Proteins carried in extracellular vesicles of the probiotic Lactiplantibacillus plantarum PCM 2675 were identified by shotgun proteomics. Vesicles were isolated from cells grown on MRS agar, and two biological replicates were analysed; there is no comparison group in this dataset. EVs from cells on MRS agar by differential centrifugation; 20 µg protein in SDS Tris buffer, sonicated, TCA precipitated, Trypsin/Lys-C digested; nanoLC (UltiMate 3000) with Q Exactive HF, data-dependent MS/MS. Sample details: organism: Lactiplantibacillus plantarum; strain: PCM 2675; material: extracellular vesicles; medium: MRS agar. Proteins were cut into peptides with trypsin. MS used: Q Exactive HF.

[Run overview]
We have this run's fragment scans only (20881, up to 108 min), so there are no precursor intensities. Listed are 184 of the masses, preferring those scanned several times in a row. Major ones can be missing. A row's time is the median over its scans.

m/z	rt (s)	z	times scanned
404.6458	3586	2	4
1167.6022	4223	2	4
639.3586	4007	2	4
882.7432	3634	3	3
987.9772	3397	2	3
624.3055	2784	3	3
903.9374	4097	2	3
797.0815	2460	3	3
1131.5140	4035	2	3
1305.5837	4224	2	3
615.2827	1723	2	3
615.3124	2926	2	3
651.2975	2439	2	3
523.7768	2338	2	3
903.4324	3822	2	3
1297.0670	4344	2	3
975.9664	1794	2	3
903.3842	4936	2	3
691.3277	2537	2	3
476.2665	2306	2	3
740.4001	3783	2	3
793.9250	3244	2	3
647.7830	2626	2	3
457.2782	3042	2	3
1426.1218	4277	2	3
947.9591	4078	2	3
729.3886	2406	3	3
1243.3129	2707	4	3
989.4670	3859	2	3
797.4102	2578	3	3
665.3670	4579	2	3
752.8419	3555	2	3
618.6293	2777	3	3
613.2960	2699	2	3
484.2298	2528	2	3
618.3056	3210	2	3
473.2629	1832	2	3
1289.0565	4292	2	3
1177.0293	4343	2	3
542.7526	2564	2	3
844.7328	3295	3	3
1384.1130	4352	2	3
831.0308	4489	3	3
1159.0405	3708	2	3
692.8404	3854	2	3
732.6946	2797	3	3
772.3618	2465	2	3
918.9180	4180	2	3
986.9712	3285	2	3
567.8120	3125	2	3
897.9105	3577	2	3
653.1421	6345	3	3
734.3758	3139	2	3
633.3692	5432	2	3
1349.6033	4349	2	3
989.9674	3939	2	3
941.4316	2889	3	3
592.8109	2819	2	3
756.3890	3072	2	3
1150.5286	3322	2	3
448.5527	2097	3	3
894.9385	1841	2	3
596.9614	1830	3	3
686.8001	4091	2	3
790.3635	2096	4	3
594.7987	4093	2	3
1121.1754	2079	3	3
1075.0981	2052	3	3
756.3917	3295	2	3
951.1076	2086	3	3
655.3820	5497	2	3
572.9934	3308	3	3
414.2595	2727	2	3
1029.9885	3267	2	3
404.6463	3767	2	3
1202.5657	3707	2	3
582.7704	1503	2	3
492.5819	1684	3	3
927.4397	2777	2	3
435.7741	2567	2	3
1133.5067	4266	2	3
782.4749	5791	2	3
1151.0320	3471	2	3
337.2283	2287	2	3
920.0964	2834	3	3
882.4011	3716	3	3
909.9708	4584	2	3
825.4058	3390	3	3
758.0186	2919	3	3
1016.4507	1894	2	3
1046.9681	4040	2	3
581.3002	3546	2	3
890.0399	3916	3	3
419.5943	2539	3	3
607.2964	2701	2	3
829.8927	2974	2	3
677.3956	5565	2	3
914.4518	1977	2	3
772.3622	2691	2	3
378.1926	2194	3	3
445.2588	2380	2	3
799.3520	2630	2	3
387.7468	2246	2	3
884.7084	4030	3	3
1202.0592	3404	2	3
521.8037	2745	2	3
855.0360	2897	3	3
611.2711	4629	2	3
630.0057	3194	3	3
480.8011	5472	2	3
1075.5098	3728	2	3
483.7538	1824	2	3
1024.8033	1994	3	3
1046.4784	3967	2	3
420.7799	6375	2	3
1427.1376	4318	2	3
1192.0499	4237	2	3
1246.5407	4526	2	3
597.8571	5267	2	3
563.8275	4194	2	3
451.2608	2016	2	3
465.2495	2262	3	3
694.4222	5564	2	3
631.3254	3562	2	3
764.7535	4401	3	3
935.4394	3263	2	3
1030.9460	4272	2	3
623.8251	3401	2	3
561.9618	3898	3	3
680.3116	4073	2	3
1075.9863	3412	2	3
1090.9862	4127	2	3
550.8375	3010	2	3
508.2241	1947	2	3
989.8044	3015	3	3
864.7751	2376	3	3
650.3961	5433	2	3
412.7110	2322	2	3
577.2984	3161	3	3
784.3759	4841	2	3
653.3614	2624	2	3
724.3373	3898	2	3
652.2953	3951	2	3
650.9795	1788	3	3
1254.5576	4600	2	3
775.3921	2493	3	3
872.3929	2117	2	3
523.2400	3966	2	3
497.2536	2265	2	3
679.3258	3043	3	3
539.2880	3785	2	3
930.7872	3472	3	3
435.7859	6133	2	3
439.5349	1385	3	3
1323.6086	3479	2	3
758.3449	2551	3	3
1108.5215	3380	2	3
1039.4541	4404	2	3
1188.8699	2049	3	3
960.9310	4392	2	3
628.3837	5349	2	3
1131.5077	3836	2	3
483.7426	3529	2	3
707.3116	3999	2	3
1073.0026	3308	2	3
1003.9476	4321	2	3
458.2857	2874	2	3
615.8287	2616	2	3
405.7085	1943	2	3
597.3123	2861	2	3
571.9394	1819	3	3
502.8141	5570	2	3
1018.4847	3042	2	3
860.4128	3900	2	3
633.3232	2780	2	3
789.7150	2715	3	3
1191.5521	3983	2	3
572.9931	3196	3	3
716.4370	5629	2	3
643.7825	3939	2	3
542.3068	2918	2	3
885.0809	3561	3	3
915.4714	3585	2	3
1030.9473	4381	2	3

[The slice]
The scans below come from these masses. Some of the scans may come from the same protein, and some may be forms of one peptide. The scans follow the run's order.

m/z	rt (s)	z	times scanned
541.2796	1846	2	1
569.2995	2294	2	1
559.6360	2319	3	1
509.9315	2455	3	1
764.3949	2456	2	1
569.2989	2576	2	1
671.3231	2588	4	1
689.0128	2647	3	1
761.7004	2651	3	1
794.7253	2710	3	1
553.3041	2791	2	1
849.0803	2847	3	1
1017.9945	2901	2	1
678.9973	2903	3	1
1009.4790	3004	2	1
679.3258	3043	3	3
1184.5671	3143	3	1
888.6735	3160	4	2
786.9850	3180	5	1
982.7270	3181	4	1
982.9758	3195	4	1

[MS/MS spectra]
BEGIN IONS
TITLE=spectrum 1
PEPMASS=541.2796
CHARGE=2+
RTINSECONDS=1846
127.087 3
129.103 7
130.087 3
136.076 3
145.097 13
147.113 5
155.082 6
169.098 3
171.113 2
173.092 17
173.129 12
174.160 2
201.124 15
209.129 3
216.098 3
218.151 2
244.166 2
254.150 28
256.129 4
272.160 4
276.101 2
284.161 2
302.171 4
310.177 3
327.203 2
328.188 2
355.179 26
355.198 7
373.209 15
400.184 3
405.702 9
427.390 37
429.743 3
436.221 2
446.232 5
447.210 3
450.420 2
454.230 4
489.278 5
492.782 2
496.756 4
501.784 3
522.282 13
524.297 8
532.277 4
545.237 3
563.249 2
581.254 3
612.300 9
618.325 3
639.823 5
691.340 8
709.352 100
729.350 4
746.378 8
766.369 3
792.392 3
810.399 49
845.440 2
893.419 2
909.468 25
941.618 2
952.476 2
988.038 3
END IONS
Identified fragments: 129.103 -> y1-H2O, 130.087 -> y1-NH3, 136.076 -> Imm-Y, 145.097 -> a2, 147.113 -> y1, 155.082 -> b2-H2O, 169.098 -> int(PA), 173.092 -> b2, 173.129 -> int(TV-CO), 201.124 -> int(TV), 216.098 -> int(ASG), 244.166 -> a3, 254.150 -> b3-H2O, 256.129 -> int(PAS), 272.160 -> b3, 284.161 -> int(TVT-H2O), 302.171 -> int(TVT), 310.177 -> y2, 355.179 -> y7++, 355.198 -> b4-H2O, 373.209 -> b4, 400.184 -> int(PASGS), 405.702 -> y8++, 436.221 -> y4-H2O, 446.232 -> y9-H2O++, 454.230 -> y4, 496.756 -> y10-H2O++, 532.277 -> prec-H2O++, 563.249 -> int(PASGSY), 612.300 -> y6, 691.340 -> y7-H2O, 709.352 -> y7, 792.392 -> y8-H2O, 810.399 -> y8, 909.468 -> y9
Rank 1: ATVTPASGSYK (prob. 0.99)
Source protein: SH3 domain-containing protein (JH395_04225, A0AAX1KBQ8, Lactiplantibacillus plantarum)

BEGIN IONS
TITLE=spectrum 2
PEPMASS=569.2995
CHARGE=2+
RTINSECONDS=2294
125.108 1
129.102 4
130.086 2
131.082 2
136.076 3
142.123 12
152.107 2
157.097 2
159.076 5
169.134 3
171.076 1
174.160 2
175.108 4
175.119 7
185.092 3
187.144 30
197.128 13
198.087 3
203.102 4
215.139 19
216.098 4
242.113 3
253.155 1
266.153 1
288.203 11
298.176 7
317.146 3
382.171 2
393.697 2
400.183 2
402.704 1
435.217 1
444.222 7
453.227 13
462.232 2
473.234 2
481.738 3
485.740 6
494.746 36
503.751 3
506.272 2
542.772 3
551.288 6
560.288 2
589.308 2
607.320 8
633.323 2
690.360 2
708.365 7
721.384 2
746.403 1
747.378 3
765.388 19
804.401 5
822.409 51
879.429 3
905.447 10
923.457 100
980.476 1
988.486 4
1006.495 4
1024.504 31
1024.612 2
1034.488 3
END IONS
Identified fragments: 131.082 -> int(TG-CO), 159.076 -> int(TG), 175.108 -> int(TT-CO), 175.119 -> y1, 185.092 -> int(TT-H2O), 187.144 -> a2, 197.128 -> b2-H2O, 198.087 -> int(TGG-H2O), 203.102 -> int(TT), 215.139 -> b2, 216.098 -> int(TGG), 288.203 -> y2, 298.176 -> b3-H2O, 317.146 -> int(TTGG), 402.704 -> y7-H2O++, 453.227 -> y8-H2O++, 462.232 -> y8++, 503.751 -> y9-H2O++, 506.272 -> y3, 560.288 -> prec-H2O++, 589.308 -> y4-H2O, 607.320 -> y4, 690.360 -> y5-H2O, 708.365 -> y5, 747.378 -> y6-H2O, 765.388 -> y6, 804.401 -> y7-H2O, 822.409 -> y7, 905.447 -> y8-H2O, 923.457 -> y8, 1006.495 -> y9-H2O, 1024.504 -> y9
Rank 1: ITTGGTTW(+31.99)LR (prob. 0.90)
Source protein: SH3 domain-containing protein (JH395_04225, A0AAX1KBQ8, Lactiplantibacillus plantarum)

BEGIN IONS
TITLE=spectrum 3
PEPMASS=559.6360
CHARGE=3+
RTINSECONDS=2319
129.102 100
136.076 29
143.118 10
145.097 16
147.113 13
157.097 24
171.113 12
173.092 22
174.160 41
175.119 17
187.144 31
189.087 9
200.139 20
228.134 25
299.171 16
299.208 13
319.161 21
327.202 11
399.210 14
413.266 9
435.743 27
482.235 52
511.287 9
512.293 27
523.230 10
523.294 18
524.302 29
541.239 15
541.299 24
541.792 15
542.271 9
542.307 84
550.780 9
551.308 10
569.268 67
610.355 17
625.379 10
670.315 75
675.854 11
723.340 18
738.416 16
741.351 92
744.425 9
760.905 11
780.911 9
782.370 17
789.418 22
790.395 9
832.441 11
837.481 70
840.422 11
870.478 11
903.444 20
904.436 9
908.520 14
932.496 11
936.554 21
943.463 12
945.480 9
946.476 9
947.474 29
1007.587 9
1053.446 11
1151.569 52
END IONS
Identified fragments: 129.102 -> a2, 136.076 -> Imm-Y, 143.118 -> int(AV-CO), 145.097 -> int(AT-CO), 157.097 -> b2, 171.113 -> int(AV), 173.092 -> int(AT), 175.119 -> y1, 189.087 -> int(TS), 200.139 -> a3, 228.134 -> b3, 299.171 -> int(GAVA), 299.208 -> a4, 327.202 -> b4, 482.235 -> y4, 569.268 -> y5, 670.315 -> y6, 675.854 -> y13++, 723.340 -> y7-H2O, 738.416 -> b8, 741.351 -> y7, 760.905 -> y15++, 780.911 -> y16-NH3++, 789.418 -> y16++, 837.481 -> b9, 840.422 -> y8, 936.554 -> b10, 1007.587 -> b11, 1151.569 -> y11
Rank 1: VGAVAKPDVVATSGSYR (prob. 0.99)
Source protein: SH3 domain-containing protein (JH395_04225, A0AAX1KBQ8, Lactiplantibacillus plantarum)

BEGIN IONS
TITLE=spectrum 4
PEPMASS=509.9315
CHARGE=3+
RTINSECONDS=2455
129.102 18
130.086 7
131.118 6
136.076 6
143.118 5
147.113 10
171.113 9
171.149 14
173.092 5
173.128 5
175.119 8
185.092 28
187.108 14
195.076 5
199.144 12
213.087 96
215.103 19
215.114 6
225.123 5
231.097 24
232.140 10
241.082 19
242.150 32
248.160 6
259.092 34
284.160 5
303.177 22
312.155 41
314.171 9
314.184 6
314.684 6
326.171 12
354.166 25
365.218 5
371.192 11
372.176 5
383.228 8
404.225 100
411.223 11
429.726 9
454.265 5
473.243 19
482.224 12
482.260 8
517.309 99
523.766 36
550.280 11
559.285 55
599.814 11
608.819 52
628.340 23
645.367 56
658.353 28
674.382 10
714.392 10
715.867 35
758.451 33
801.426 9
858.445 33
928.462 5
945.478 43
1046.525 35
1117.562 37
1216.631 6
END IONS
Identified fragments: 129.102 -> y1-H2O, 130.086 -> y1-NH3, 136.076 -> Imm-Y, 143.118 -> int(VA-CO), 147.113 -> y1, 171.113 -> int(VA), 171.149 -> int(VV-CO), 173.092 -> int(AT), 185.092 -> a2, 187.108 -> int(DV-CO), 195.076 -> b2-H2O, 199.144 -> int(VV), 213.087 -> b2, 215.103 -> int(DV), 248.160 -> y2, 284.160 -> a3, 312.155 -> b3, 314.171 -> int(DVV), 383.228 -> a4, 411.223 -> b4, 429.726 -> y7++, 454.265 -> a5, 473.243 -> y8++, 482.260 -> b5, 523.766 -> y9++, 550.280 -> y10-H2O++, 559.285 -> y10++, 599.814 -> y11-H2O++, 608.819 -> y11++, 658.353 -> y12++, 714.392 -> y5, 715.867 -> y13++, 801.426 -> y6, 858.445 -> y7, 945.478 -> y8, 1046.525 -> y9, 1117.562 -> y10, 1216.631 -> y11
Rank 1: PDVVATSGSYRFTK (prob. 0.99)
Source protein: SH3 domain-containing protein (JH395_04225, A0AAX1KBQ8, Lactiplantibacillus plantarum)

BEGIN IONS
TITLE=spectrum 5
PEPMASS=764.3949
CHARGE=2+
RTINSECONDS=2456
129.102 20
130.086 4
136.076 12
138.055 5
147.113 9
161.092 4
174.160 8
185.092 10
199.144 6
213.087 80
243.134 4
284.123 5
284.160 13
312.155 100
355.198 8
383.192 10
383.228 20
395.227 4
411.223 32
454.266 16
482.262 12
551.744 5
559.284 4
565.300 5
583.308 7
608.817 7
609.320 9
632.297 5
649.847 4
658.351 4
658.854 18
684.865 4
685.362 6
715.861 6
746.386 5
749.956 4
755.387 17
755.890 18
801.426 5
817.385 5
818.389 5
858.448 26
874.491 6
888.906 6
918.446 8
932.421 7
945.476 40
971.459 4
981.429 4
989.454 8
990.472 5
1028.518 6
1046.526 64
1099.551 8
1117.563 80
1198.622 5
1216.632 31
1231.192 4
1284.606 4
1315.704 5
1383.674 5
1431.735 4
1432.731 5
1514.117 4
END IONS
Same neutral mass as scan 4, at another charge and at about the same time. Recurring here: that scan's y8, y9, y10, y10++, y11, y11++, y12++ and y13++.
Identified fragments: 129.102 -> y1-H2O, 130.086 -> y1-NH3, 136.076 -> Imm-Y, 147.113 -> y1, 185.092 -> a2, 199.144 -> int(VV), 213.087 -> b2, 284.160 -> a3, 312.155 -> b3, 383.228 -> a4, 395.227 -> y3, 411.223 -> b4, 454.266 -> a5, 482.262 -> b5, 559.284 -> y10++, 565.300 -> b6-H2O, 583.308 -> b6, 608.817 -> y11++, 609.320 -> y11++ 13C, 632.297 -> b12-NH3++, 649.847 -> y12-NH3++, 658.351 -> y12++, 715.861 -> y13++, 755.387 -> prec-H2O++, 755.890 -> prec-H2O++ 13C, 801.426 -> y6, 858.448 -> y7, 945.476 -> y8, 1028.518 -> y9-H2O, 1046.526 -> y9, 1099.551 -> y10-H2O, 1117.563 -> y10, 1198.622 -> y11-H2O, 1216.632 -> y11, 1315.704 -> y12
Rank 1: PDVVATSGSYRFTK (prob. 0.99)
Source protein: SH3 domain-containing protein (JH395_04225, A0AAX1KBQ8, Lactiplantibacillus plantarum)

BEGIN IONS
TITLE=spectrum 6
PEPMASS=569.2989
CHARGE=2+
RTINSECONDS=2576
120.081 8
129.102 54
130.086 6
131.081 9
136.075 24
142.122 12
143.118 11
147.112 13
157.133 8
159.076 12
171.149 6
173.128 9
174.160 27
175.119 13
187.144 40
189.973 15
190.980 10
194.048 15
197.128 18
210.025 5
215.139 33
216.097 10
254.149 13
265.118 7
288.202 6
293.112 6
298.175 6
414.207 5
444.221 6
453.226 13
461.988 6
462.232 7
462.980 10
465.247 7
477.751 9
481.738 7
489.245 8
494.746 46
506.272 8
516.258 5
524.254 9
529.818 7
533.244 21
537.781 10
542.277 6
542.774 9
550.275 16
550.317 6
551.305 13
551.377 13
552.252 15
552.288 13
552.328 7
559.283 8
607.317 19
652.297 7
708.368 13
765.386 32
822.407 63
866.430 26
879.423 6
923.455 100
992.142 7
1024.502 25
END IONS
Same precursor as scan 2, but 5 min later. Recurring here: that scan's y3, y4, y5, y6, y7, y8, y8++ and y9.
Identified fragments: 131.081 -> int(TG-CO), 159.076 -> int(TG), 175.119 -> y1, 187.144 -> a2, 197.128 -> b2-H2O, 215.139 -> b2, 216.097 -> int(TGG), 288.202 -> y2, 298.175 -> b3-H2O, 453.226 -> y8-H2O++, 462.232 -> y8++, 489.245 -> y3-NH3, 506.272 -> y3, 607.317 -> y4, 708.368 -> y5, 765.386 -> y6, 822.407 -> y7, 923.455 -> y8, 1024.502 -> y9
Rank 1: ITTGGTTW(+31.99)LR (prob. 0.90)
Source protein: SH3 domain-containing protein (JH395_04225, A0AAX1KBQ8, Lactiplantibacillus plantarum)

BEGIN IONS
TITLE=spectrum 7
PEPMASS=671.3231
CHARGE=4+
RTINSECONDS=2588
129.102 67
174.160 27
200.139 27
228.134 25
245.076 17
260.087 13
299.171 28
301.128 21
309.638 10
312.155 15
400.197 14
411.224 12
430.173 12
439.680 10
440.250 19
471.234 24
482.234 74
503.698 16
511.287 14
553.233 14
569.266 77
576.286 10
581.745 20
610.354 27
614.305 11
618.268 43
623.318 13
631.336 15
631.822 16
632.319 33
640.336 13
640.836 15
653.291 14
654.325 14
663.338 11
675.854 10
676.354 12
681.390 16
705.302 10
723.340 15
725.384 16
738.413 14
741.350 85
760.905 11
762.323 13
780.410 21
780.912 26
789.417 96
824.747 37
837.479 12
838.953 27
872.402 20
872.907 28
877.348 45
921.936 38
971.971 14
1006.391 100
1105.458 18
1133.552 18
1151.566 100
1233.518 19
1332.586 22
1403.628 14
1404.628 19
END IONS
Against scan 3, the neutral mass is about 1005.38 Da heavier. The peaks in common include scan 3's y4, y5, y7, y11, y13++, y15++ and y16++. Moved by the same mass: scan 3's b3 to 1233.518 (b12 here), b4 to 1332.586 (b13 here).
Identified fragments: 200.139 -> int(AK), 228.134 -> int(VGA), 245.076 -> int(DE), 260.087 -> int(SGD), 299.171 -> int(GAVA), 301.128 -> b2, 309.638 -> b5++, 312.155 -> int(PDV), 400.197 -> b3, 411.224 -> int(PDVV), 430.173 -> b8-H2O++, 440.250 -> int(KPDV), 471.234 -> b4, 482.234 -> y4, 503.698 -> b9++, 553.233 -> b10++, 569.266 -> y5, 576.286 -> y11++, 581.745 -> b11++, 618.268 -> b5, 631.822 -> y12-NH3++, 640.336 -> y12++, 640.836 -> y12++ 13C, 653.291 -> y6-NH3, 675.854 -> y13++, 676.354 -> y13++ 13C, 705.302 -> b6, 723.340 -> y7-H2O, 725.384 -> y14++, 741.350 -> y7, 760.905 -> y15++, 762.323 -> b7, 780.410 -> y16-H2O++, 780.912 -> y16-H2O++ 13C, 789.417 -> y16++, 838.953 -> y17++, 872.402 -> b17++, 872.907 -> b17++ 13C, 877.348 -> b8, 921.936 -> b18++, 1006.391 -> b9, 1105.458 -> b10, 1133.552 -> y11-H2O, 1151.566 -> y11, 1233.518 -> b12, 1332.586 -> b13, 1403.628 -> b14, 1404.628 -> b14 13C
Rank 1: HYVAM(+15.99)SGDEVGAVAKPDVVATSGSYR (prob. 0.99)
Source protein: SH3 domain-containing protein (JH395_04225, A0AAX1KBQ8, Lactiplantibacillus plantarum)

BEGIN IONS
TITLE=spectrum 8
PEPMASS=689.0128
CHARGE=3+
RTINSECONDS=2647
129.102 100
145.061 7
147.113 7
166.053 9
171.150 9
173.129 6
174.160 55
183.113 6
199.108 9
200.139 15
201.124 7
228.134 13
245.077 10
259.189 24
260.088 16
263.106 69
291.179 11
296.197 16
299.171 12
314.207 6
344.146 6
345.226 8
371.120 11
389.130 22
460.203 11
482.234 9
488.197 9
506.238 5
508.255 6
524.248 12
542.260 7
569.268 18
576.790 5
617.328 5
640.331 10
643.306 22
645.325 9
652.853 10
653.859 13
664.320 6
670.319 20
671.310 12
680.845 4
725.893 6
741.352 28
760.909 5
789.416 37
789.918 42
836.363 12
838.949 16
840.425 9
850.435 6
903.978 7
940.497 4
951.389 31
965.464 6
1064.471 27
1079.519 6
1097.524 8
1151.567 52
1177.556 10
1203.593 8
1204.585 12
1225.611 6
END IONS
Against scan 3, this peptide measures about 388.13 Da heavier. Shared peaks include that scan's y4, y5, y6, y7, y8, y11, y15++ and y16++. Moved by the same mass: that scan's b9 to 1225.611 (b13 here).
Identified fragments: 145.061 -> b2, 228.134 -> int(VGA), 260.088 -> b3, 299.171 -> int(GAVA), 344.146 -> int(DEV), 371.120 -> b4-H2O, 389.130 -> b4, 460.203 -> a5, 482.234 -> y4, 488.197 -> b5, 569.268 -> y5, 640.331 -> y12++, 670.319 -> y6, 741.352 -> y7, 760.909 -> y15++, 789.416 -> y16++, 789.918 -> y16++ 13C, 838.949 -> y17++, 840.425 -> y8, 1151.567 -> y11, 1225.611 -> b13
Rank 1: SGDEVGAVAKPDVVATSGSYR (prob. 0.99)
Source protein: SH3 domain-containing protein (JH395_04225, A0AAX1KBQ8, Lactiplantibacillus plantarum)

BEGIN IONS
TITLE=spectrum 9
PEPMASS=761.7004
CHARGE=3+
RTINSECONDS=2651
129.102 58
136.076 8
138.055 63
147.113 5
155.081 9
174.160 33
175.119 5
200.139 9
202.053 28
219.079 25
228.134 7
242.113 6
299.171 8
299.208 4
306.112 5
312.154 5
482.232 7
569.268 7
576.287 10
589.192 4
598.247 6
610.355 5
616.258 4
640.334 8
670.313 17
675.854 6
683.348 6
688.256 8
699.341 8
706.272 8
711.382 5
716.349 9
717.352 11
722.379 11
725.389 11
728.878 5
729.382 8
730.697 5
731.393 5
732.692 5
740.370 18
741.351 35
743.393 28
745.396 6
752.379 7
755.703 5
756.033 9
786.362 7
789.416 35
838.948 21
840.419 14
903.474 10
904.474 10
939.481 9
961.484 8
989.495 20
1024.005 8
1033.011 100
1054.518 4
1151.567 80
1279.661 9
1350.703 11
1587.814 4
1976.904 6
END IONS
Compared with scan 7, the neutral mass is about 399.18 Da lighter. Shared peaks include scan 7's y7, y11, y11++, y12++, y13++, y14++, y16++ and y17++. Shifted by that mass: scan 7's b5 to 219.079 (b2 here), b6 to 306.112 (b3 here), b10 to 706.272 (b7 here).
Identified fragments: 136.076 -> Imm-Y, 155.081 -> b2-CH4SO, 175.119 -> y1, 200.139 -> int(AK), 219.079 -> b2, 228.134 -> int(VGA), 242.113 -> b3-CH4SO, 299.171 -> int(GAVA), 299.208 -> int(VAK), 306.112 -> b3, 312.154 -> int(PDV), 482.232 -> y4, 569.268 -> y5, 576.287 -> y11++, 589.192 -> b6-H2O, 640.334 -> y12++, 670.313 -> y6, 675.854 -> y13++, 688.256 -> b7-H2O, 706.272 -> b7, 725.389 -> y14++, 740.370 -> prec-CH4SO+++, 741.351 -> y7, 755.703 -> prec-H2O+++, 756.033 -> prec-H2O+++ 13C, 789.416 -> y16++, 838.948 -> y17++, 840.419 -> y8, 903.474 -> y18++, 939.481 -> y9, 989.495 -> y20++, 1024.005 -> y21-H2O++, 1033.011 -> y21++, 1054.518 -> y10, 1151.567 -> y11, 1279.661 -> y12, 1350.703 -> y13
Rank 1: AM(+15.99)SGDEVGAVAKPDVVATSGSYR (prob. 0.99)
Source protein: SH3 domain-containing protein (JH395_04225, A0AAX1KBQ8, Lactiplantibacillus plantarum)

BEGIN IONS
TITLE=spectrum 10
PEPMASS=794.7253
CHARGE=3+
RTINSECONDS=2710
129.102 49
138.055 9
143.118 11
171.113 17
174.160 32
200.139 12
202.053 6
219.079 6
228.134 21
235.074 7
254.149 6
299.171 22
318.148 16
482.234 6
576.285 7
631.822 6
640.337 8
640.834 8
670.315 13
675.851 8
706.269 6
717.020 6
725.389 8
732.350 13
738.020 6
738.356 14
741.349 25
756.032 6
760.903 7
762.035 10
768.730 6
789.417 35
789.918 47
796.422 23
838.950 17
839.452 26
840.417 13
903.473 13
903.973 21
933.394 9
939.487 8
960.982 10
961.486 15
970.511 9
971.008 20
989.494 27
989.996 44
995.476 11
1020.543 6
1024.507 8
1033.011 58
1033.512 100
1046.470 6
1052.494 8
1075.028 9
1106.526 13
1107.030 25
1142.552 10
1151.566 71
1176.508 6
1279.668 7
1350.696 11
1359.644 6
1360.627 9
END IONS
Compared with scan 9, the neutral mass is about 99.07 Da heavier. The peaks in common include scan 9's y13, y13++, y14++, y16++, y17++, y18++, y20++ and y21++. Moved by the same mass: that scan's b2 to 318.148 (b3 here).
Identified fragments: 143.118 -> a2, 171.113 -> b2, 200.139 -> int(AK), 219.079 -> int(AM(+15.99)), 228.134 -> int(VGA), 235.074 -> int(M(+15.99)S), 254.149 -> b3-CH4SO, 299.171 -> int(GAVA), 318.148 -> b3, 482.234 -> y4, 576.285 -> y11++, 631.822 -> y12-NH3++, 640.337 -> y12++, 640.834 -> y12++ 13C, 670.315 -> y6, 675.851 -> y13++, 706.269 -> b7, 725.389 -> y14++, 738.020 -> y22+++, 738.356 -> y22+++ 13C, 741.349 -> y7, 760.903 -> y15++, 789.417 -> y16++, 789.918 -> y16++ 13C, 838.950 -> y17++, 839.452 -> y17++ 13C, 840.417 -> y8, 903.473 -> y18++, 903.973 -> y18++ 13C, 933.394 -> b10, 939.487 -> y9, 960.982 -> y19++, 961.486 -> y19++ 13C, 989.494 -> y20++, 989.996 -> y20++ 13C, 1033.011 -> y21++, 1033.512 -> y21++ 13C, 1106.526 -> y22++, 1107.030 -> y22++ 13C, 1151.566 -> y11, 1279.668 -> y12, 1350.696 -> y13
Rank 1: VAM(+15.99)SGDEVGAVAKPDVVATSGSYR (prob. 0.99)
Source protein: SH3 domain-containing protein (JH395_04225, A0AAX1KBQ8, Lactiplantibacillus plantarum)

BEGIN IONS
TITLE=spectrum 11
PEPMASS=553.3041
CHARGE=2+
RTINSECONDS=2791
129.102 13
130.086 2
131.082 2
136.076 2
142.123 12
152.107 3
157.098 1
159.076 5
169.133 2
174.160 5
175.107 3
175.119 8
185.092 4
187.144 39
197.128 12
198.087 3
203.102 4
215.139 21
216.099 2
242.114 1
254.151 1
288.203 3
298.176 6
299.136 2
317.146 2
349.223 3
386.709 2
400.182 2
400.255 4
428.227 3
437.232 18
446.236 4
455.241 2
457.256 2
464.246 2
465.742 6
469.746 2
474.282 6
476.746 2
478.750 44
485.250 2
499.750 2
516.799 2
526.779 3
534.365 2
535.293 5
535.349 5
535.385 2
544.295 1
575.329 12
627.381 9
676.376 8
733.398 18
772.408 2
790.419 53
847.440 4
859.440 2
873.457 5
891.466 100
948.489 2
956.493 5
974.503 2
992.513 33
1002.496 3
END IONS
Relative to scan 6, the neutral mass is about 31.99 Da lighter. The peaks in common include that scan's b2, y1 and y2. Shifted by that mass: scan 6's y3 to 474.282, y4 to 575.329, y5 to 676.376, y6 to 733.398, y7 to 790.419.
Identified fragments: 131.082 -> int(TG-CO), 159.076 -> int(TG), 175.107 -> int(TT-CO), 175.119 -> y1, 185.092 -> int(TT-H2O), 187.144 -> a2, 197.128 -> b2-H2O, 198.087 -> int(TGG-H2O), 203.102 -> int(TT), 215.139 -> b2, 216.099 -> int(TGG), 288.203 -> y2, 298.176 -> b3-H2O, 317.146 -> int(TTGG), 386.709 -> y7-H2O++, 437.232 -> y8-H2O++, 446.236 -> y8++, 457.256 -> y3-NH3, 474.282 -> y3, 544.295 -> prec-H2O++, 575.329 -> y4, 676.376 -> y5, 733.398 -> y6, 772.408 -> y7-H2O, 790.419 -> y7, 873.457 -> y8-H2O, 891.466 -> y8, 974.503 -> y9-H2O, 992.513 -> y9
Rank 1: ITTGGTTWLR (prob. 0.99)
Source protein: SH3 domain-containing protein (JH395_04225, A0AAX1KBQ8, Lactiplantibacillus plantarum)

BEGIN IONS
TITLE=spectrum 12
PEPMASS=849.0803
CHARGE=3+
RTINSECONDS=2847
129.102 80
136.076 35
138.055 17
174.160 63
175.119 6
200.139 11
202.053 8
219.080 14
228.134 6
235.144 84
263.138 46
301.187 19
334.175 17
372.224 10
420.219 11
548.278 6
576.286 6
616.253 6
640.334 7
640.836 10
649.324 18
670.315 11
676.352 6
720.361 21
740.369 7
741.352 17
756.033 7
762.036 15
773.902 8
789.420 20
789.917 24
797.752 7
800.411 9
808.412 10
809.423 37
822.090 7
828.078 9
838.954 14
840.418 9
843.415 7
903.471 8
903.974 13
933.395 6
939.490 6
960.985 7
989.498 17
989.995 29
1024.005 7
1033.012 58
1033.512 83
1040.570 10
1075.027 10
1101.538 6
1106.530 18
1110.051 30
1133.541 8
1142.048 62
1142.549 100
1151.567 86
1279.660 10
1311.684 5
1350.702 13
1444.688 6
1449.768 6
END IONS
Relative to scan 7, the neutral mass is about 137.04 Da lighter. The peaks in common include that scan's y7, y11, y11++, y12++, y16++ and y17++.
Identified fragments: 136.076 -> Imm-Y, 175.119 -> y1, 200.139 -> int(AK), 219.080 -> int(AM(+15.99)), 228.134 -> int(VGA), 235.144 -> a2, 263.138 -> b2, 334.175 -> b3, 576.286 -> y11++, 640.334 -> y12++, 640.836 -> y12++ 13C, 670.315 -> y6, 741.352 -> y7, 789.420 -> y16++, 789.917 -> y16++ 13C, 838.954 -> y17++, 840.418 -> y8, 903.471 -> y18++, 903.974 -> y18++ 13C, 939.490 -> y9, 960.985 -> y19++, 989.498 -> y20++, 989.995 -> y20++ 13C, 1033.012 -> y21++, 1033.512 -> y21++ 13C, 1106.530 -> y22++, 1110.051 -> y23-CH4SO++, 1142.048 -> y23++, 1142.549 -> y23++ 13C, 1151.567 -> y11, 1279.660 -> y12, 1350.702 -> y13, 1449.768 -> y14
Rank 1: YVAM(+15.99)SGDEVGAVAKPDVVATSGSYR (prob. 0.99)
Source protein: SH3 domain-containing protein (JH395_04225, A0AAX1KBQ8, Lactiplantibacillus plantarum)

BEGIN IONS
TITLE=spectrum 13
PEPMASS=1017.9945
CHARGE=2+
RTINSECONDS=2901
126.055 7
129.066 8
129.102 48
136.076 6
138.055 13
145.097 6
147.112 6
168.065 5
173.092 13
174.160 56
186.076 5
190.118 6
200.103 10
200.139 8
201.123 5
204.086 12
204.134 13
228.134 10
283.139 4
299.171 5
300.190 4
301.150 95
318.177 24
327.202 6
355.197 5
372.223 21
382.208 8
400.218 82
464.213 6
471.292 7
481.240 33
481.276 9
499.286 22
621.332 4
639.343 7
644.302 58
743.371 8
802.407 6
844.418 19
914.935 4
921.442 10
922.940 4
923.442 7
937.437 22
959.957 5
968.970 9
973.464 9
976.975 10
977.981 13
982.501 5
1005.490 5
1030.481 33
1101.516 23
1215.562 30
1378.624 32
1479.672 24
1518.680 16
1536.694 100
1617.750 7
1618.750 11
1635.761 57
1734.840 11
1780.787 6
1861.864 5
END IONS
Identified fragments: 129.066 -> int(AG), 129.102 -> y1-H2O, 136.076 -> Imm-Y, 145.097 -> a2, 147.112 -> y1, 173.092 -> b2, 200.103 -> int(AQ), 200.139 -> int(QV-CO), 201.123 -> int(TV), 204.134 -> y2, 228.134 -> int(QV), 283.139 -> b3-H2O, 299.171 -> int(AQV), 301.150 -> b3, 318.177 -> y3, 327.202 -> int(QVV), 372.223 -> a4, 382.208 -> b4-H2O, 400.218 -> b4, 464.213 -> y4-NH3, 471.292 -> a5, 481.240 -> y4, 481.276 -> b5-H2O, 499.286 -> b5, 639.343 -> b7-H2O, 644.302 -> y5, 743.371 -> y6, 802.407 -> b8-H2O, 844.418 -> y7, 922.940 -> y17-H2O++, 923.442 -> y17-NH3++, 973.464 -> y8, 1005.490 -> b10, 1030.481 -> y9, 1101.516 -> y10, 1215.562 -> y11, 1378.624 -> y12, 1479.672 -> y13, 1518.680 -> y14-H2O, 1536.694 -> y14, 1617.750 -> y15-H2O, 1618.750 -> y15-H2O 13C, 1635.761 -> y15, 1734.840 -> y16
Rank 1: TAQVVGTYNAGETVYYNGK (prob. 0.99)
Source protein: SH3 domain-containing protein (JH395_04225, A0AAX1KBQ8, Lactiplantibacillus plantarum)

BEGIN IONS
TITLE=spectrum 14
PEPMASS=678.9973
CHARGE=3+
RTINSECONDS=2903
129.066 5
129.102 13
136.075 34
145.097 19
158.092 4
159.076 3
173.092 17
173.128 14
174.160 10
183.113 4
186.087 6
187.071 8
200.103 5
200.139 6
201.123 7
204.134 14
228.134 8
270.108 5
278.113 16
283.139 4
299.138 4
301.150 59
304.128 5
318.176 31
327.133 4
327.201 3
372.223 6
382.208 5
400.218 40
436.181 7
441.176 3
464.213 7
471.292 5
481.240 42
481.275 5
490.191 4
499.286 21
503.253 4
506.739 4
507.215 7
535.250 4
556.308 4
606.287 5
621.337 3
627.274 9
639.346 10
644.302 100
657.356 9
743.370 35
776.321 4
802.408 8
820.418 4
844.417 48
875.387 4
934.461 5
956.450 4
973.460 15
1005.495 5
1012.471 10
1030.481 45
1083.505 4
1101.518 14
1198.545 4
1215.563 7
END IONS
The same neutral mass as scan 13, at another charge and at about the same time. Recurring here: that scan's y4, y5, y6, y7, y8, y9, y10 and y11.
Identified fragments: 129.066 -> int(AG), 129.102 -> y1-H2O, 136.075 -> Imm-Y, 145.097 -> a2, 158.092 -> int(NA-CO), 159.076 -> int(GT), 173.092 -> b2, 173.128 -> int(TV-CO), 183.113 -> int(TV-H2O), 186.087 -> int(NA), 187.071 -> int(GE), 200.103 -> int(AQ), 200.139 -> int(QV-CO), 201.123 -> int(TV), 204.134 -> y2, 228.134 -> int(QV), 278.113 -> int(YN), 283.139 -> b3-H2O, 299.138 -> int(YY-CO), 301.150 -> b3, 318.176 -> y3, 327.133 -> int(YY), 327.201 -> int(QVV), 372.223 -> a4, 382.208 -> b4-H2O, 400.218 -> b4, 436.181 -> int(GTYN), 441.176 -> int(YYN), 464.213 -> y4-NH3, 471.292 -> a5, 481.240 -> y4, 481.275 -> b5-H2O, 499.286 -> b5, 506.739 -> y9-H2O++, 556.308 -> b6, 627.274 -> y5-NH3, 639.346 -> b7-H2O, 644.302 -> y5, 657.356 -> b7, 743.370 -> y6, 802.408 -> b8-H2O, 820.418 -> b8, 844.417 -> y7, 934.461 -> b9, 973.460 -> y8, 1005.495 -> b10, 1012.471 -> y9-H2O, 1030.481 -> y9, 1083.505 -> y10-H2O, 1101.518 -> y10, 1198.545 -> y11-NH3, 1215.563 -> y11
Rank 1: TAQVVGTYNAGETVYYNGK (prob. 0.99)
Source protein: SH3 domain-containing protein (JH395_04225, A0AAX1KBQ8, Lactiplantibacillus plantarum)

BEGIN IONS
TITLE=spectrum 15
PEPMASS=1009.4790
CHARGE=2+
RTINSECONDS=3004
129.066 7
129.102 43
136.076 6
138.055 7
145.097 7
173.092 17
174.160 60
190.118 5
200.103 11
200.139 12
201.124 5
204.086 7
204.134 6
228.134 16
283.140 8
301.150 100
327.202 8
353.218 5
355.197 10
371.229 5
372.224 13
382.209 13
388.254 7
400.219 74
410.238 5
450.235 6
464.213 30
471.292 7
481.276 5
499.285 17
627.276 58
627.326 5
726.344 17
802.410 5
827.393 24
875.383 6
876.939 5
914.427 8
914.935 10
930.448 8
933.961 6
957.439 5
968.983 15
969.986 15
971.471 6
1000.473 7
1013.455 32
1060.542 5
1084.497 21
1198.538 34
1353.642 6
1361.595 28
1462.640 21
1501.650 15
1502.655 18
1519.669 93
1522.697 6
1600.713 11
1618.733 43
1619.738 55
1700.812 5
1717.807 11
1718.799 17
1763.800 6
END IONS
Compared with scan 14, this peptide measures about 17.03 Da lighter. The peaks in common include that scan's b2, b3, b4, b5 and y2. Shifted by that mass: that scan's y4 to 464.213, y5 to 627.276, y6 to 726.344, y7 to 827.393, y9 to 1013.455.
Identified fragments: 129.066 -> int(AG), 129.102 -> y1-H2O, 136.076 -> Imm-Y, 145.097 -> a2, 173.092 -> b2, 200.103 -> int(AQ), 200.139 -> int(QV-CO), 201.124 -> int(TV), 204.134 -> y2, 228.134 -> int(QV), 283.140 -> b3-H2O, 301.150 -> b3, 327.202 -> int(QVV), 372.224 -> a4, 382.209 -> b4-H2O, 400.219 -> b4, 464.213 -> y4, 471.292 -> a5, 481.276 -> b5-H2O, 499.285 -> b5, 627.276 -> y5, 726.344 -> y6, 802.410 -> b8-H2O, 827.393 -> y7, 914.427 -> y17-H2O++, 914.935 -> y17-H2O++ 13C, 1000.473 -> prec-H2O++, 1013.455 -> y9, 1084.497 -> y10, 1198.538 -> y11, 1361.595 -> y12, 1462.640 -> y13, 1501.650 -> y14-H2O, 1502.655 -> y14-NH3, 1519.669 -> y14, 1600.713 -> y15-H2O, 1618.733 -> y15, 1619.738 -> y15 13C, 1717.807 -> b16, 1718.799 -> b16 13C
Rank 1: TAQVVGTYNAGETVYYN(-17.03)GK (prob. 0.55) or anything else (prob. 0.45)
Source protein: SH3 domain-containing protein (JH395_04225, A0AAX1KBQ8, Lactiplantibacillus plantarum), if the peptide is right

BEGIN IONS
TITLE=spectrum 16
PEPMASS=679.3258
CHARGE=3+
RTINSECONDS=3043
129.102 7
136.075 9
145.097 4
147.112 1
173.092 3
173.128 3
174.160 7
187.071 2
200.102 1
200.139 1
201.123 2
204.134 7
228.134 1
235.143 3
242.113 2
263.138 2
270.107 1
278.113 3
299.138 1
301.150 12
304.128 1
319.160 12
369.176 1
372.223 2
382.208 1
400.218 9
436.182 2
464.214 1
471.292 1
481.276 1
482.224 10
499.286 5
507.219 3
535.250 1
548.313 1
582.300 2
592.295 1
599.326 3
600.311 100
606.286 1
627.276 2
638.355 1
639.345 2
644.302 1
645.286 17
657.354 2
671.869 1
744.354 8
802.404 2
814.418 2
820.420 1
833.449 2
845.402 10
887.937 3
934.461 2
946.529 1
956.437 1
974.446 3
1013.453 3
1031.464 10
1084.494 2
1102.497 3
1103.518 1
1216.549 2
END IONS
Relative to scan 13, the neutral mass is about 0.98 Da heavier. Recurring here: that scan's b2, b3, b4, b5, y1 and y2. Moved by the same mass: that scan's y3 to 319.160, y4 to 482.224, y5 to 645.286, y6 to 744.354, y7 to 845.402.
Identified fragments: 129.102 -> y1-H2O, 136.075 -> Imm-Y, 145.097 -> a2, 147.112 -> y1, 173.092 -> b2, 173.128 -> int(TV-CO), 187.071 -> int(GE), 200.102 -> int(AQ), 200.139 -> int(QV-CO), 201.123 -> int(TV), 204.134 -> y2, 228.134 -> int(QV), 235.143 -> int(VY-CO), 263.138 -> int(VY), 278.113 -> int(YN), 301.150 -> b3, 319.160 -> y3, 372.223 -> a4, 382.208 -> b4-H2O, 400.218 -> b4, 436.182 -> int(GTYN), 464.214 -> y4-H2O, 471.292 -> a5, 481.276 -> b5-H2O, 482.224 -> y4, 499.286 -> b5, 639.345 -> b7-H2O, 645.286 -> y5, 657.354 -> b7, 744.354 -> y6, 802.404 -> b8-H2O, 820.420 -> b8, 845.402 -> y7, 934.461 -> b9, 956.437 -> y8-H2O, 974.446 -> y8, 1013.453 -> y9-H2O, 1031.464 -> y9, 1084.494 -> y10-H2O, 1102.497 -> y10, 1216.549 -> y11
Rank 1: TAQVVGTYNAGETVYYN(+0.98)GK (prob. 0.99)
Source protein: SH3 domain-containing protein (JH395_04225, A0AAX1KBQ8, Lactiplantibacillus plantarum)

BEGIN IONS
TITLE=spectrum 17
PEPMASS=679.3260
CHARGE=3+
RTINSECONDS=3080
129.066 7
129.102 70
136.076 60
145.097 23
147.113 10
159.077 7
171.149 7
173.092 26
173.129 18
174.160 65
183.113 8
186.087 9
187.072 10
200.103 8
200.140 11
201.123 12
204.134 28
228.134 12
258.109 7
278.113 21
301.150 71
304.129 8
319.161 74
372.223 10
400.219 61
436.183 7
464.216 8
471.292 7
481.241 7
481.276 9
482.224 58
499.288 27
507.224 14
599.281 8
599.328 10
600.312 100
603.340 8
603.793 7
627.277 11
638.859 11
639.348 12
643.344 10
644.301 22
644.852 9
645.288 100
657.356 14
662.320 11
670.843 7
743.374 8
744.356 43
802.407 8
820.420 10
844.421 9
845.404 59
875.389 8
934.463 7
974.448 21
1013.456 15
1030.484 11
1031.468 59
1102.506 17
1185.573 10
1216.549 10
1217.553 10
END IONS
Same precursor as scan 16. Shared peaks include that scan's y4, y5, y6, y7, y8, y9, y10 and y11.
Identified fragments: 129.066 -> int(AG), 129.102 -> y1-H2O, 136.076 -> Imm-Y, 145.097 -> a2, 147.113 -> y1, 159.077 -> int(GT), 173.092 -> b2, 173.129 -> int(TV-CO), 183.113 -> int(TV-H2O), 186.087 -> int(NA), 187.072 -> int(GE), 200.103 -> int(AQ), 200.140 -> int(QV-CO), 201.123 -> int(TV), 204.134 -> y2, 228.134 -> int(QV), 258.109 -> int(AGE), 278.113 -> int(YN), 301.150 -> b3, 319.161 -> y3, 372.223 -> a4, 400.219 -> b4, 436.183 -> int(GTYN), 464.216 -> y4-H2O, 471.292 -> a5, 481.276 -> b5-H2O, 482.224 -> y4, 499.288 -> b5, 639.348 -> b7-H2O, 645.288 -> y5, 657.356 -> b7, 744.356 -> y6, 802.407 -> b8-H2O, 820.420 -> b8, 845.404 -> y7, 934.463 -> b9, 974.448 -> y8, 1013.456 -> y9-H2O, 1031.468 -> y9, 1102.506 -> y10, 1216.549 -> y11, 1217.553 -> y11 13C
Rank 1: TAQVVGTYNAGETVYYN(+0.98)GK (prob. 0.99)
Source protein: SH3 domain-containing protein (JH395_04225, A0AAX1KBQ8, Lactiplantibacillus plantarum)

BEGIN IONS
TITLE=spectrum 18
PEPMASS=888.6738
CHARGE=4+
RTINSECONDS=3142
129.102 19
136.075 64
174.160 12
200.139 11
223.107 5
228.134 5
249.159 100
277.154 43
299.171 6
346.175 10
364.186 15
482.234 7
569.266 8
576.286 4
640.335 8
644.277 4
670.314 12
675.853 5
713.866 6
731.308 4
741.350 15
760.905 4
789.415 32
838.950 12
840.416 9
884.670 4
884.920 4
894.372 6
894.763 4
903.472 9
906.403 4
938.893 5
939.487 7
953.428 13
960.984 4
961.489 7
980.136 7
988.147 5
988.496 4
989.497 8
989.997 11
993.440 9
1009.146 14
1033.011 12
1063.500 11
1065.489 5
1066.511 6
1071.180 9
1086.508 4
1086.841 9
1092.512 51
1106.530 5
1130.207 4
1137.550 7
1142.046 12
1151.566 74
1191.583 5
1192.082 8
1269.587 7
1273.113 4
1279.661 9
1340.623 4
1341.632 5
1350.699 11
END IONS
Compared with scan 7, the neutral mass is about 869.40 Da heavier. Recurring here: scan 7's y7, y11, y11++, y12++, y13++, y15++, y16++ and y17++. Shifted by that mass: that scan's b3 to 1269.587 (b11 here), b4 to 1340.623 (b12 here).
Identified fragments: 136.075 -> Imm-Y, 200.139 -> int(AK), 228.134 -> int(VGA), 249.159 -> a2, 277.154 -> b2, 299.171 -> int(GAVA), 346.175 -> b3-H2O, 364.186 -> b3, 482.234 -> y4, 569.266 -> y5, 576.286 -> y11++, 640.335 -> y12++, 670.314 -> y6, 675.853 -> y13++, 741.350 -> y7, 760.905 -> y15++, 789.415 -> y16++, 838.950 -> y17++, 840.416 -> y8, 894.763 -> y26+++, 903.472 -> y18++, 939.487 -> y9, 960.984 -> y19++, 961.489 -> y19++ 13C, 980.136 -> y29+++, 989.497 -> y20++, 989.997 -> y20++ 13C, 1009.146 -> y30+++, 1033.011 -> y21++, 1063.500 -> y31+++, 1092.512 -> y32+++, 1106.530 -> y22++, 1130.207 -> y33+++, 1142.046 -> y23++, 1151.566 -> y11, 1191.583 -> y24++, 1192.082 -> y24++ 13C, 1269.587 -> b11, 1273.113 -> y25++, 1279.661 -> y12, 1340.623 -> b12, 1341.632 -> y26++, 1350.699 -> y13
Rank 1: YLSYSGAQHYVAM(+15.99)SGDEVGAVAKPDVVATSGSYR (prob. 0.99)
Source protein: SH3 domain-containing protein (JH395_04225, A0AAX1KBQ8, Lactiplantibacillus plantarum)

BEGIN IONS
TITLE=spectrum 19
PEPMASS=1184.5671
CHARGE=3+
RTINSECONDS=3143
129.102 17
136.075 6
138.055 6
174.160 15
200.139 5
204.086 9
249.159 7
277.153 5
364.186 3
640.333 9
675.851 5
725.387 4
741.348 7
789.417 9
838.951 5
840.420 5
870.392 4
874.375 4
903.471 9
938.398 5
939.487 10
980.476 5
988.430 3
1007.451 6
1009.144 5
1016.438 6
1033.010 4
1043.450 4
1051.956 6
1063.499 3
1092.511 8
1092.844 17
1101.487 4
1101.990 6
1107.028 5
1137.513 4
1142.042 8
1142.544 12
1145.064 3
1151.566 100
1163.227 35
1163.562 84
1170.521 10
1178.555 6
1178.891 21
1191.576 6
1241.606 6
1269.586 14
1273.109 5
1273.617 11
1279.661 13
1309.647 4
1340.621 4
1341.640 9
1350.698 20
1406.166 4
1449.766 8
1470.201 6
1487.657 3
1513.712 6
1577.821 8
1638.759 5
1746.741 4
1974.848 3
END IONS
Same neutral mass as scan 18, in a different charge state and at about the same time. The peaks in common include scan 18's y18++, y21++, y23++, y24++, y25++, y26++, y31+++ and y32+++.
Identified fragments: 136.075 -> Imm-Y, 200.139 -> int(AK), 249.159 -> a2, 277.153 -> b2, 364.186 -> b3, 640.333 -> y12++, 675.851 -> y13++, 725.387 -> y14++, 741.348 -> y7, 789.417 -> y16++, 838.951 -> y17++, 840.420 -> y8, 870.392 -> b8, 903.471 -> y18++, 938.398 -> b17++, 939.487 -> y9, 1007.451 -> b9, 1016.438 -> b19++, 1033.010 -> y21++, 1043.450 -> b20-NH3++, 1051.956 -> b20++, 1063.499 -> y31+++, 1092.511 -> y32+++, 1092.844 -> y32+++ 13C, 1101.487 -> b21++, 1101.990 -> b21++ 13C, 1142.042 -> y23++, 1142.544 -> y23++ 13C, 1151.566 -> y11, 1163.227 -> prec-CH4SO+++, 1163.562 -> prec-CH4SO+++ 13C, 1170.521 -> b10, 1178.555 -> prec-H2O+++, 1178.891 -> prec-NH3+++, 1191.576 -> y24++, 1269.586 -> b11, 1273.109 -> y25++, 1273.617 -> y25++ 13C, 1279.661 -> y12, 1309.647 -> y26-CH4SO++, 1340.621 -> b12, 1341.640 -> y26++, 1350.698 -> y13, 1406.166 -> b27++, 1449.766 -> y14, 1487.657 -> b13, 1577.821 -> y16, 1746.741 -> b16, 1974.848 -> b18
Rank 1: YLSYSGAQHYVAM(+15.99)SGDEVGAVAKPDVVATSGSYR (prob. 0.99)
Source protein: SH3 domain-containing protein (JH395_04225, A0AAX1KBQ8, Lactiplantibacillus plantarum)

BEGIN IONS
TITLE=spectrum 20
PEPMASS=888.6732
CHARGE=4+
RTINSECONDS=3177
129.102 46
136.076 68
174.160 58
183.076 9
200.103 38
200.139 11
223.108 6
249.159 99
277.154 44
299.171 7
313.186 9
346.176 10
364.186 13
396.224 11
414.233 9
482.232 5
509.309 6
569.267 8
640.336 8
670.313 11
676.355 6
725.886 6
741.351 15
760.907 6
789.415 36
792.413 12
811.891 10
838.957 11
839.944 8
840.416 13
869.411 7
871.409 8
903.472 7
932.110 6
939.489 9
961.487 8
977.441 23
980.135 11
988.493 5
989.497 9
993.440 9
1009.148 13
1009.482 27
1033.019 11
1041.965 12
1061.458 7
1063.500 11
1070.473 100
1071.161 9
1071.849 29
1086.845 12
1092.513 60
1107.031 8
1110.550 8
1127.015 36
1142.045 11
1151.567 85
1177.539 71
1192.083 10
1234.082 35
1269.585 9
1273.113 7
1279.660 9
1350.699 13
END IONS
The same precursor as scan 18. Recurring here: scan 18's y20++, y21++, y23++, y25++, y29+++, y30+++, y31+++ and y32+++.
Identified fragments: 136.076 -> Imm-Y, 200.103 -> int(AQ), 200.139 -> int(AK), 249.159 -> a2, 277.154 -> b2, 299.171 -> int(GAVA), 346.176 -> b3-H2O, 364.186 -> b3, 482.232 -> y4, 569.267 -> y5, 640.336 -> y12++, 670.313 -> y6, 741.351 -> y7, 760.907 -> y15++, 789.415 -> y16++, 838.957 -> y17++, 840.416 -> y8, 903.472 -> y18++, 939.489 -> y9, 980.135 -> y29+++, 989.497 -> y20++, 1009.148 -> y30+++, 1009.482 -> y30+++ 13C, 1033.019 -> y21++, 1063.500 -> y31+++, 1092.513 -> y32+++, 1142.045 -> y23++, 1151.567 -> y11, 1269.585 -> b11, 1273.113 -> y25++, 1279.660 -> y12, 1350.699 -> y13
Rank 1: YLSYSGAQHYVAM(+15.99)SGDEVGAVAKPDVVATSGSYR (prob. 0.99)
Source protein: SH3 domain-containing protein (JH395_04225, A0AAX1KBQ8, Lactiplantibacillus plantarum)

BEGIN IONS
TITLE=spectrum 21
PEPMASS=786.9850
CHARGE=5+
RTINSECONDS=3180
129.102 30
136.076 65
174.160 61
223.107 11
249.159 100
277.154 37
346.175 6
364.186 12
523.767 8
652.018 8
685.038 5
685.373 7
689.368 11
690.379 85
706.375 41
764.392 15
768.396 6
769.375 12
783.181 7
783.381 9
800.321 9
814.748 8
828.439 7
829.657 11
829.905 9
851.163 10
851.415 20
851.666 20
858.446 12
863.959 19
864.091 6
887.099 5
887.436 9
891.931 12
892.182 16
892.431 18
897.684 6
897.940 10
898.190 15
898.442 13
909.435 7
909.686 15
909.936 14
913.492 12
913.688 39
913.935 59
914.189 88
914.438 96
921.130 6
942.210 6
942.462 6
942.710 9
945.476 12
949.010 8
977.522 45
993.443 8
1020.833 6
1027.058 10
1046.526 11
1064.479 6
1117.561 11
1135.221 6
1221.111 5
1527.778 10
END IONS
Identified fragments: 129.102 -> y1-H2O, 136.076 -> Imm-Y, 249.159 -> a2, 277.154 -> b2, 346.175 -> b3-H2O, 364.186 -> b3, 523.767 -> y9++, 652.018 -> y19+++, 685.038 -> y20+++, 685.373 -> y20+++ 13C, 764.392 -> y14++, 828.439 -> y15++, 858.446 -> y7, 863.959 -> y16++, 887.099 -> y26+++, 887.436 -> y26+++ 13C, 913.492 -> y17++, 945.476 -> y8, 949.010 -> y18++, 977.522 -> y19++, 1027.058 -> y20++, 1046.526 -> y9, 1117.561 -> y10, 1221.111 -> y24++, 1527.778 -> y14
Rank 1: YLSYSGAQHYVAM(+15.99)SGDEVGAVAKPDVVATSGSYRFTK via the M+3 peak (prob. 0.90)
Source protein: SH3 domain-containing protein (JH395_04225, A0AAX1KBQ8, Lactiplantibacillus plantarum)

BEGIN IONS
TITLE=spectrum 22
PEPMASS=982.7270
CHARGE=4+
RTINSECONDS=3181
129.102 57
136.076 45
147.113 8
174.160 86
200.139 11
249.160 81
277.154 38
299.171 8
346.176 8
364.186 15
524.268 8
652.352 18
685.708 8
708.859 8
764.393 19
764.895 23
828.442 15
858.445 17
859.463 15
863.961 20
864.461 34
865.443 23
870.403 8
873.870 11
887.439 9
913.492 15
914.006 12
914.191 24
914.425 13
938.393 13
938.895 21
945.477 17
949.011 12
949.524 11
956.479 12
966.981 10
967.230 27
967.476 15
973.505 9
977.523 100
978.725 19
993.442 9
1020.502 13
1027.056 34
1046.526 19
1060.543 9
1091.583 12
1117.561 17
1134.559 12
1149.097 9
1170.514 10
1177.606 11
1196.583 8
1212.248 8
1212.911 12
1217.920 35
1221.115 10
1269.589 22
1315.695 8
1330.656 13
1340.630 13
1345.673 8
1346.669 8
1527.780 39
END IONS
Relative to scan 19, the neutral mass is about 376.20 Da heavier. Shared peaks include that scan's b2, b3, b8, b10, b11, b12 and b17++. Moved by the same mass, divided by the ion's charge: that scan's y7 to 1117.561 (y10 here), y9 to 1315.695 (y12 here), y11 to 1527.780 (y14 here), y12++ to 828.442 (y15++ here), y13++ to 863.961 (y16++ here).
Identified fragments: 129.102 -> y1-H2O, 136.076 -> Imm-Y, 147.113 -> y1, 200.139 -> int(AK), 249.160 -> a2, 277.154 -> b2, 299.171 -> int(GAVA), 346.176 -> b3-H2O, 364.186 -> b3, 764.393 -> y14++, 764.895 -> y14++ 13C, 828.442 -> y15++, 858.445 -> y7, 863.961 -> y16++, 864.461 -> y16++ 13C, 870.403 -> b8, 873.870 -> b16++, 913.492 -> y17++, 938.393 -> b17++, 938.895 -> b17++ 13C, 945.477 -> y8, 949.011 -> y18++, 977.523 -> y19++, 1027.056 -> y20++, 1046.526 -> y9, 1091.583 -> y21++, 1117.561 -> y10, 1134.559 -> y33+++, 1149.097 -> y22++, 1170.514 -> b10, 1177.606 -> y23++, 1217.920 -> y35+++, 1221.115 -> y24++, 1269.589 -> b11, 1315.695 -> y12, 1340.630 -> b12, 1527.780 -> y14
Rank 1: YLSYSGAQHYVAM(+15.99)SGDEVGAVAKPDVVATSGSYRFTK (prob. 0.99)
Source protein: SH3 domain-containing protein (JH395_04225, A0AAX1KBQ8, Lactiplantibacillus plantarum)

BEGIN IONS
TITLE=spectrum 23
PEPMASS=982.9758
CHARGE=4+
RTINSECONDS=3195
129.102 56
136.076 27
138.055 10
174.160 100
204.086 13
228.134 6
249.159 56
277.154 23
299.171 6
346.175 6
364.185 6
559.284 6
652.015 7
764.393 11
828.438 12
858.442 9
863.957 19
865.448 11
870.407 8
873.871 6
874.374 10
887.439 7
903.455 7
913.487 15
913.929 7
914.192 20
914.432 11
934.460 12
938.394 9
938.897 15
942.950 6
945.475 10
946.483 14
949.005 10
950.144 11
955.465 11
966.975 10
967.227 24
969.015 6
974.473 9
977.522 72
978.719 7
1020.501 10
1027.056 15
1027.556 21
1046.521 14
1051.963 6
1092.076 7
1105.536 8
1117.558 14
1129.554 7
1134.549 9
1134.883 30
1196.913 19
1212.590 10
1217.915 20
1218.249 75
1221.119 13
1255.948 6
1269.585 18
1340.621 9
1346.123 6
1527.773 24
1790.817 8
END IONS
Identified fragments: 129.102 -> y1-H2O, 136.076 -> Imm-Y, 228.134 -> int(VGA), 249.159 -> a2, 277.154 -> b2, 299.171 -> int(GAVA), 346.175 -> b3-H2O, 364.185 -> b3, 559.284 -> y10++, 652.015 -> y19+++, 764.393 -> y14++, 828.438 -> y15++, 858.442 -> y7, 863.957 -> y16++, 873.871 -> b16++, 874.374 -> b16++ 13C, 913.487 -> y17++, 938.394 -> b17++, 938.897 -> b17++ 13C, 945.475 -> y8, 946.483 -> y8 13C, 949.005 -> y18++, 969.015 -> y19-NH3++, 974.473 -> y28+++, 977.522 -> y19++, 1027.056 -> y20++, 1027.556 -> y20++ 13C, 1046.521 -> y9, 1051.963 -> b20++, 1105.536 -> y32+++, 1117.558 -> y10, 1134.549 -> y33+++, 1134.883 -> y33+++ 13C, 1212.590 -> y24-NH3++, 1217.915 -> y35+++, 1218.249 -> y35+++ 13C, 1221.119 -> y24++, 1269.585 -> b11, 1340.621 -> b12, 1527.773 -> y14
Rank 1: YLSYSGAQHYVAM(+15.99)SGDEVGAVAKPDVVATSGSYRFTK via the M+1 peak (prob. 0.99)
Source protein: SH3 domain-containing protein (JH395_04225, A0AAX1KBQ8, Lactiplantibacillus plantarum)

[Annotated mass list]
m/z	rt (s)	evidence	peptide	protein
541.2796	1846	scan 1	ATVTPASGSYK	SH3 domain-containing protein (A0AAX1KBQ8)
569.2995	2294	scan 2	ITTGGTTW(+31.99)LR	SH3 domain-containing protein (A0AAX1KBQ8)
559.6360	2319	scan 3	VGAVAKPDVVATSGSYR	SH3 domain-containing protein (A0AAX1KBQ8)
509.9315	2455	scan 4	PDVVATSGSYRFTK	SH3 domain-containing protein (A0AAX1KBQ8)
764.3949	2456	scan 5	PDVVATSGSYRFTK	SH3 domain-containing protein (A0AAX1KBQ8)
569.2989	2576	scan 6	ITTGGTTW(+31.99)LR	SH3 domain-containing protein (A0AAX1KBQ8)
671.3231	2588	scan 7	HYVAM(+15.99)SGDEVGAVAKPDVVATSGSYR	SH3 domain-containing protein (A0AAX1KBQ8)
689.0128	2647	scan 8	SGDEVGAVAKPDVVATSGSYR	SH3 domain-containing protein (A0AAX1KBQ8)
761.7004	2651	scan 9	AM(+15.99)SGDEVGAVAKPDVVATSGSYR	SH3 domain-containing protein (A0AAX1KBQ8)
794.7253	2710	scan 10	VAM(+15.99)SGDEVGAVAKPDVVATSGSYR	SH3 domain-containing protein (A0AAX1KBQ8)
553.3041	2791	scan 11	ITTGGTTWLR	SH3 domain-containing protein (A0AAX1KBQ8)
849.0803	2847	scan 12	YVAM(+15.99)SGDEVGAVAKPDVVATSGSYR	SH3 domain-containing protein (A0AAX1KBQ8)
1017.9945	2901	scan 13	TAQVVGTYNAGETVYYNGK	SH3 domain-containing protein (A0AAX1KBQ8)
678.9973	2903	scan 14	TAQVVGTYNAGETVYYNGK	SH3 domain-containing protein (A0AAX1KBQ8)
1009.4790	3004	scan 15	TAQVVGTYNAGETVYYN(-17.03)GK (uncertain)	SH3 domain-containing protein (A0AAX1KBQ8), if the peptide is right
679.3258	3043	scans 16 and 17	TAQVVGTYNAGETVYYN(+0.98)GK	SH3 domain-containing protein (A0AAX1KBQ8)
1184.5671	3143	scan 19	YLSYSGAQHYVAM(+15.99)SGDEVGAVAKPDVVATSGSYR	SH3 domain-containing protein (A0AAX1KBQ8)
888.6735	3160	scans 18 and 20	YLSYSGAQHYVAM(+15.99)SGDEVGAVAKPDVVATSGSYR	SH3 domain-containing protein (A0AAX1KBQ8)
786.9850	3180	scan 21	YLSYSGAQHYVAM(+15.99)SGDEVGAVAKPDVVATSGSYRFTK via the M+3 peak	SH3 domain-containing protein (A0AAX1KBQ8)
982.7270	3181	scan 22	YLSYSGAQHYVAM(+15.99)SGDEVGAVAKPDVVATSGSYRFTK	SH3 domain-containing protein (A0AAX1KBQ8)
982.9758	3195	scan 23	YLSYSGAQHYVAM(+15.99)SGDEVGAVAKPDVVATSGSYRFTK via the M+1 peak	SH3 domain-containing protein (A0AAX1KBQ8)

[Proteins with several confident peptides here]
- Scans 1, 2, 3, 4, 5, 6, 7, 8, 9, 10, 11, 12, 13, 14, 16, 17, 18, 19, 20, 21, 22 and 23: 12 peptides of SH3 domain-containing protein (JH395_04225, A0AAX1KBQ8, Lactiplantibacillus plantarum). These scans cover residues 487-497 and 511-576 of its 785 residues. Scan 15 may belong here too.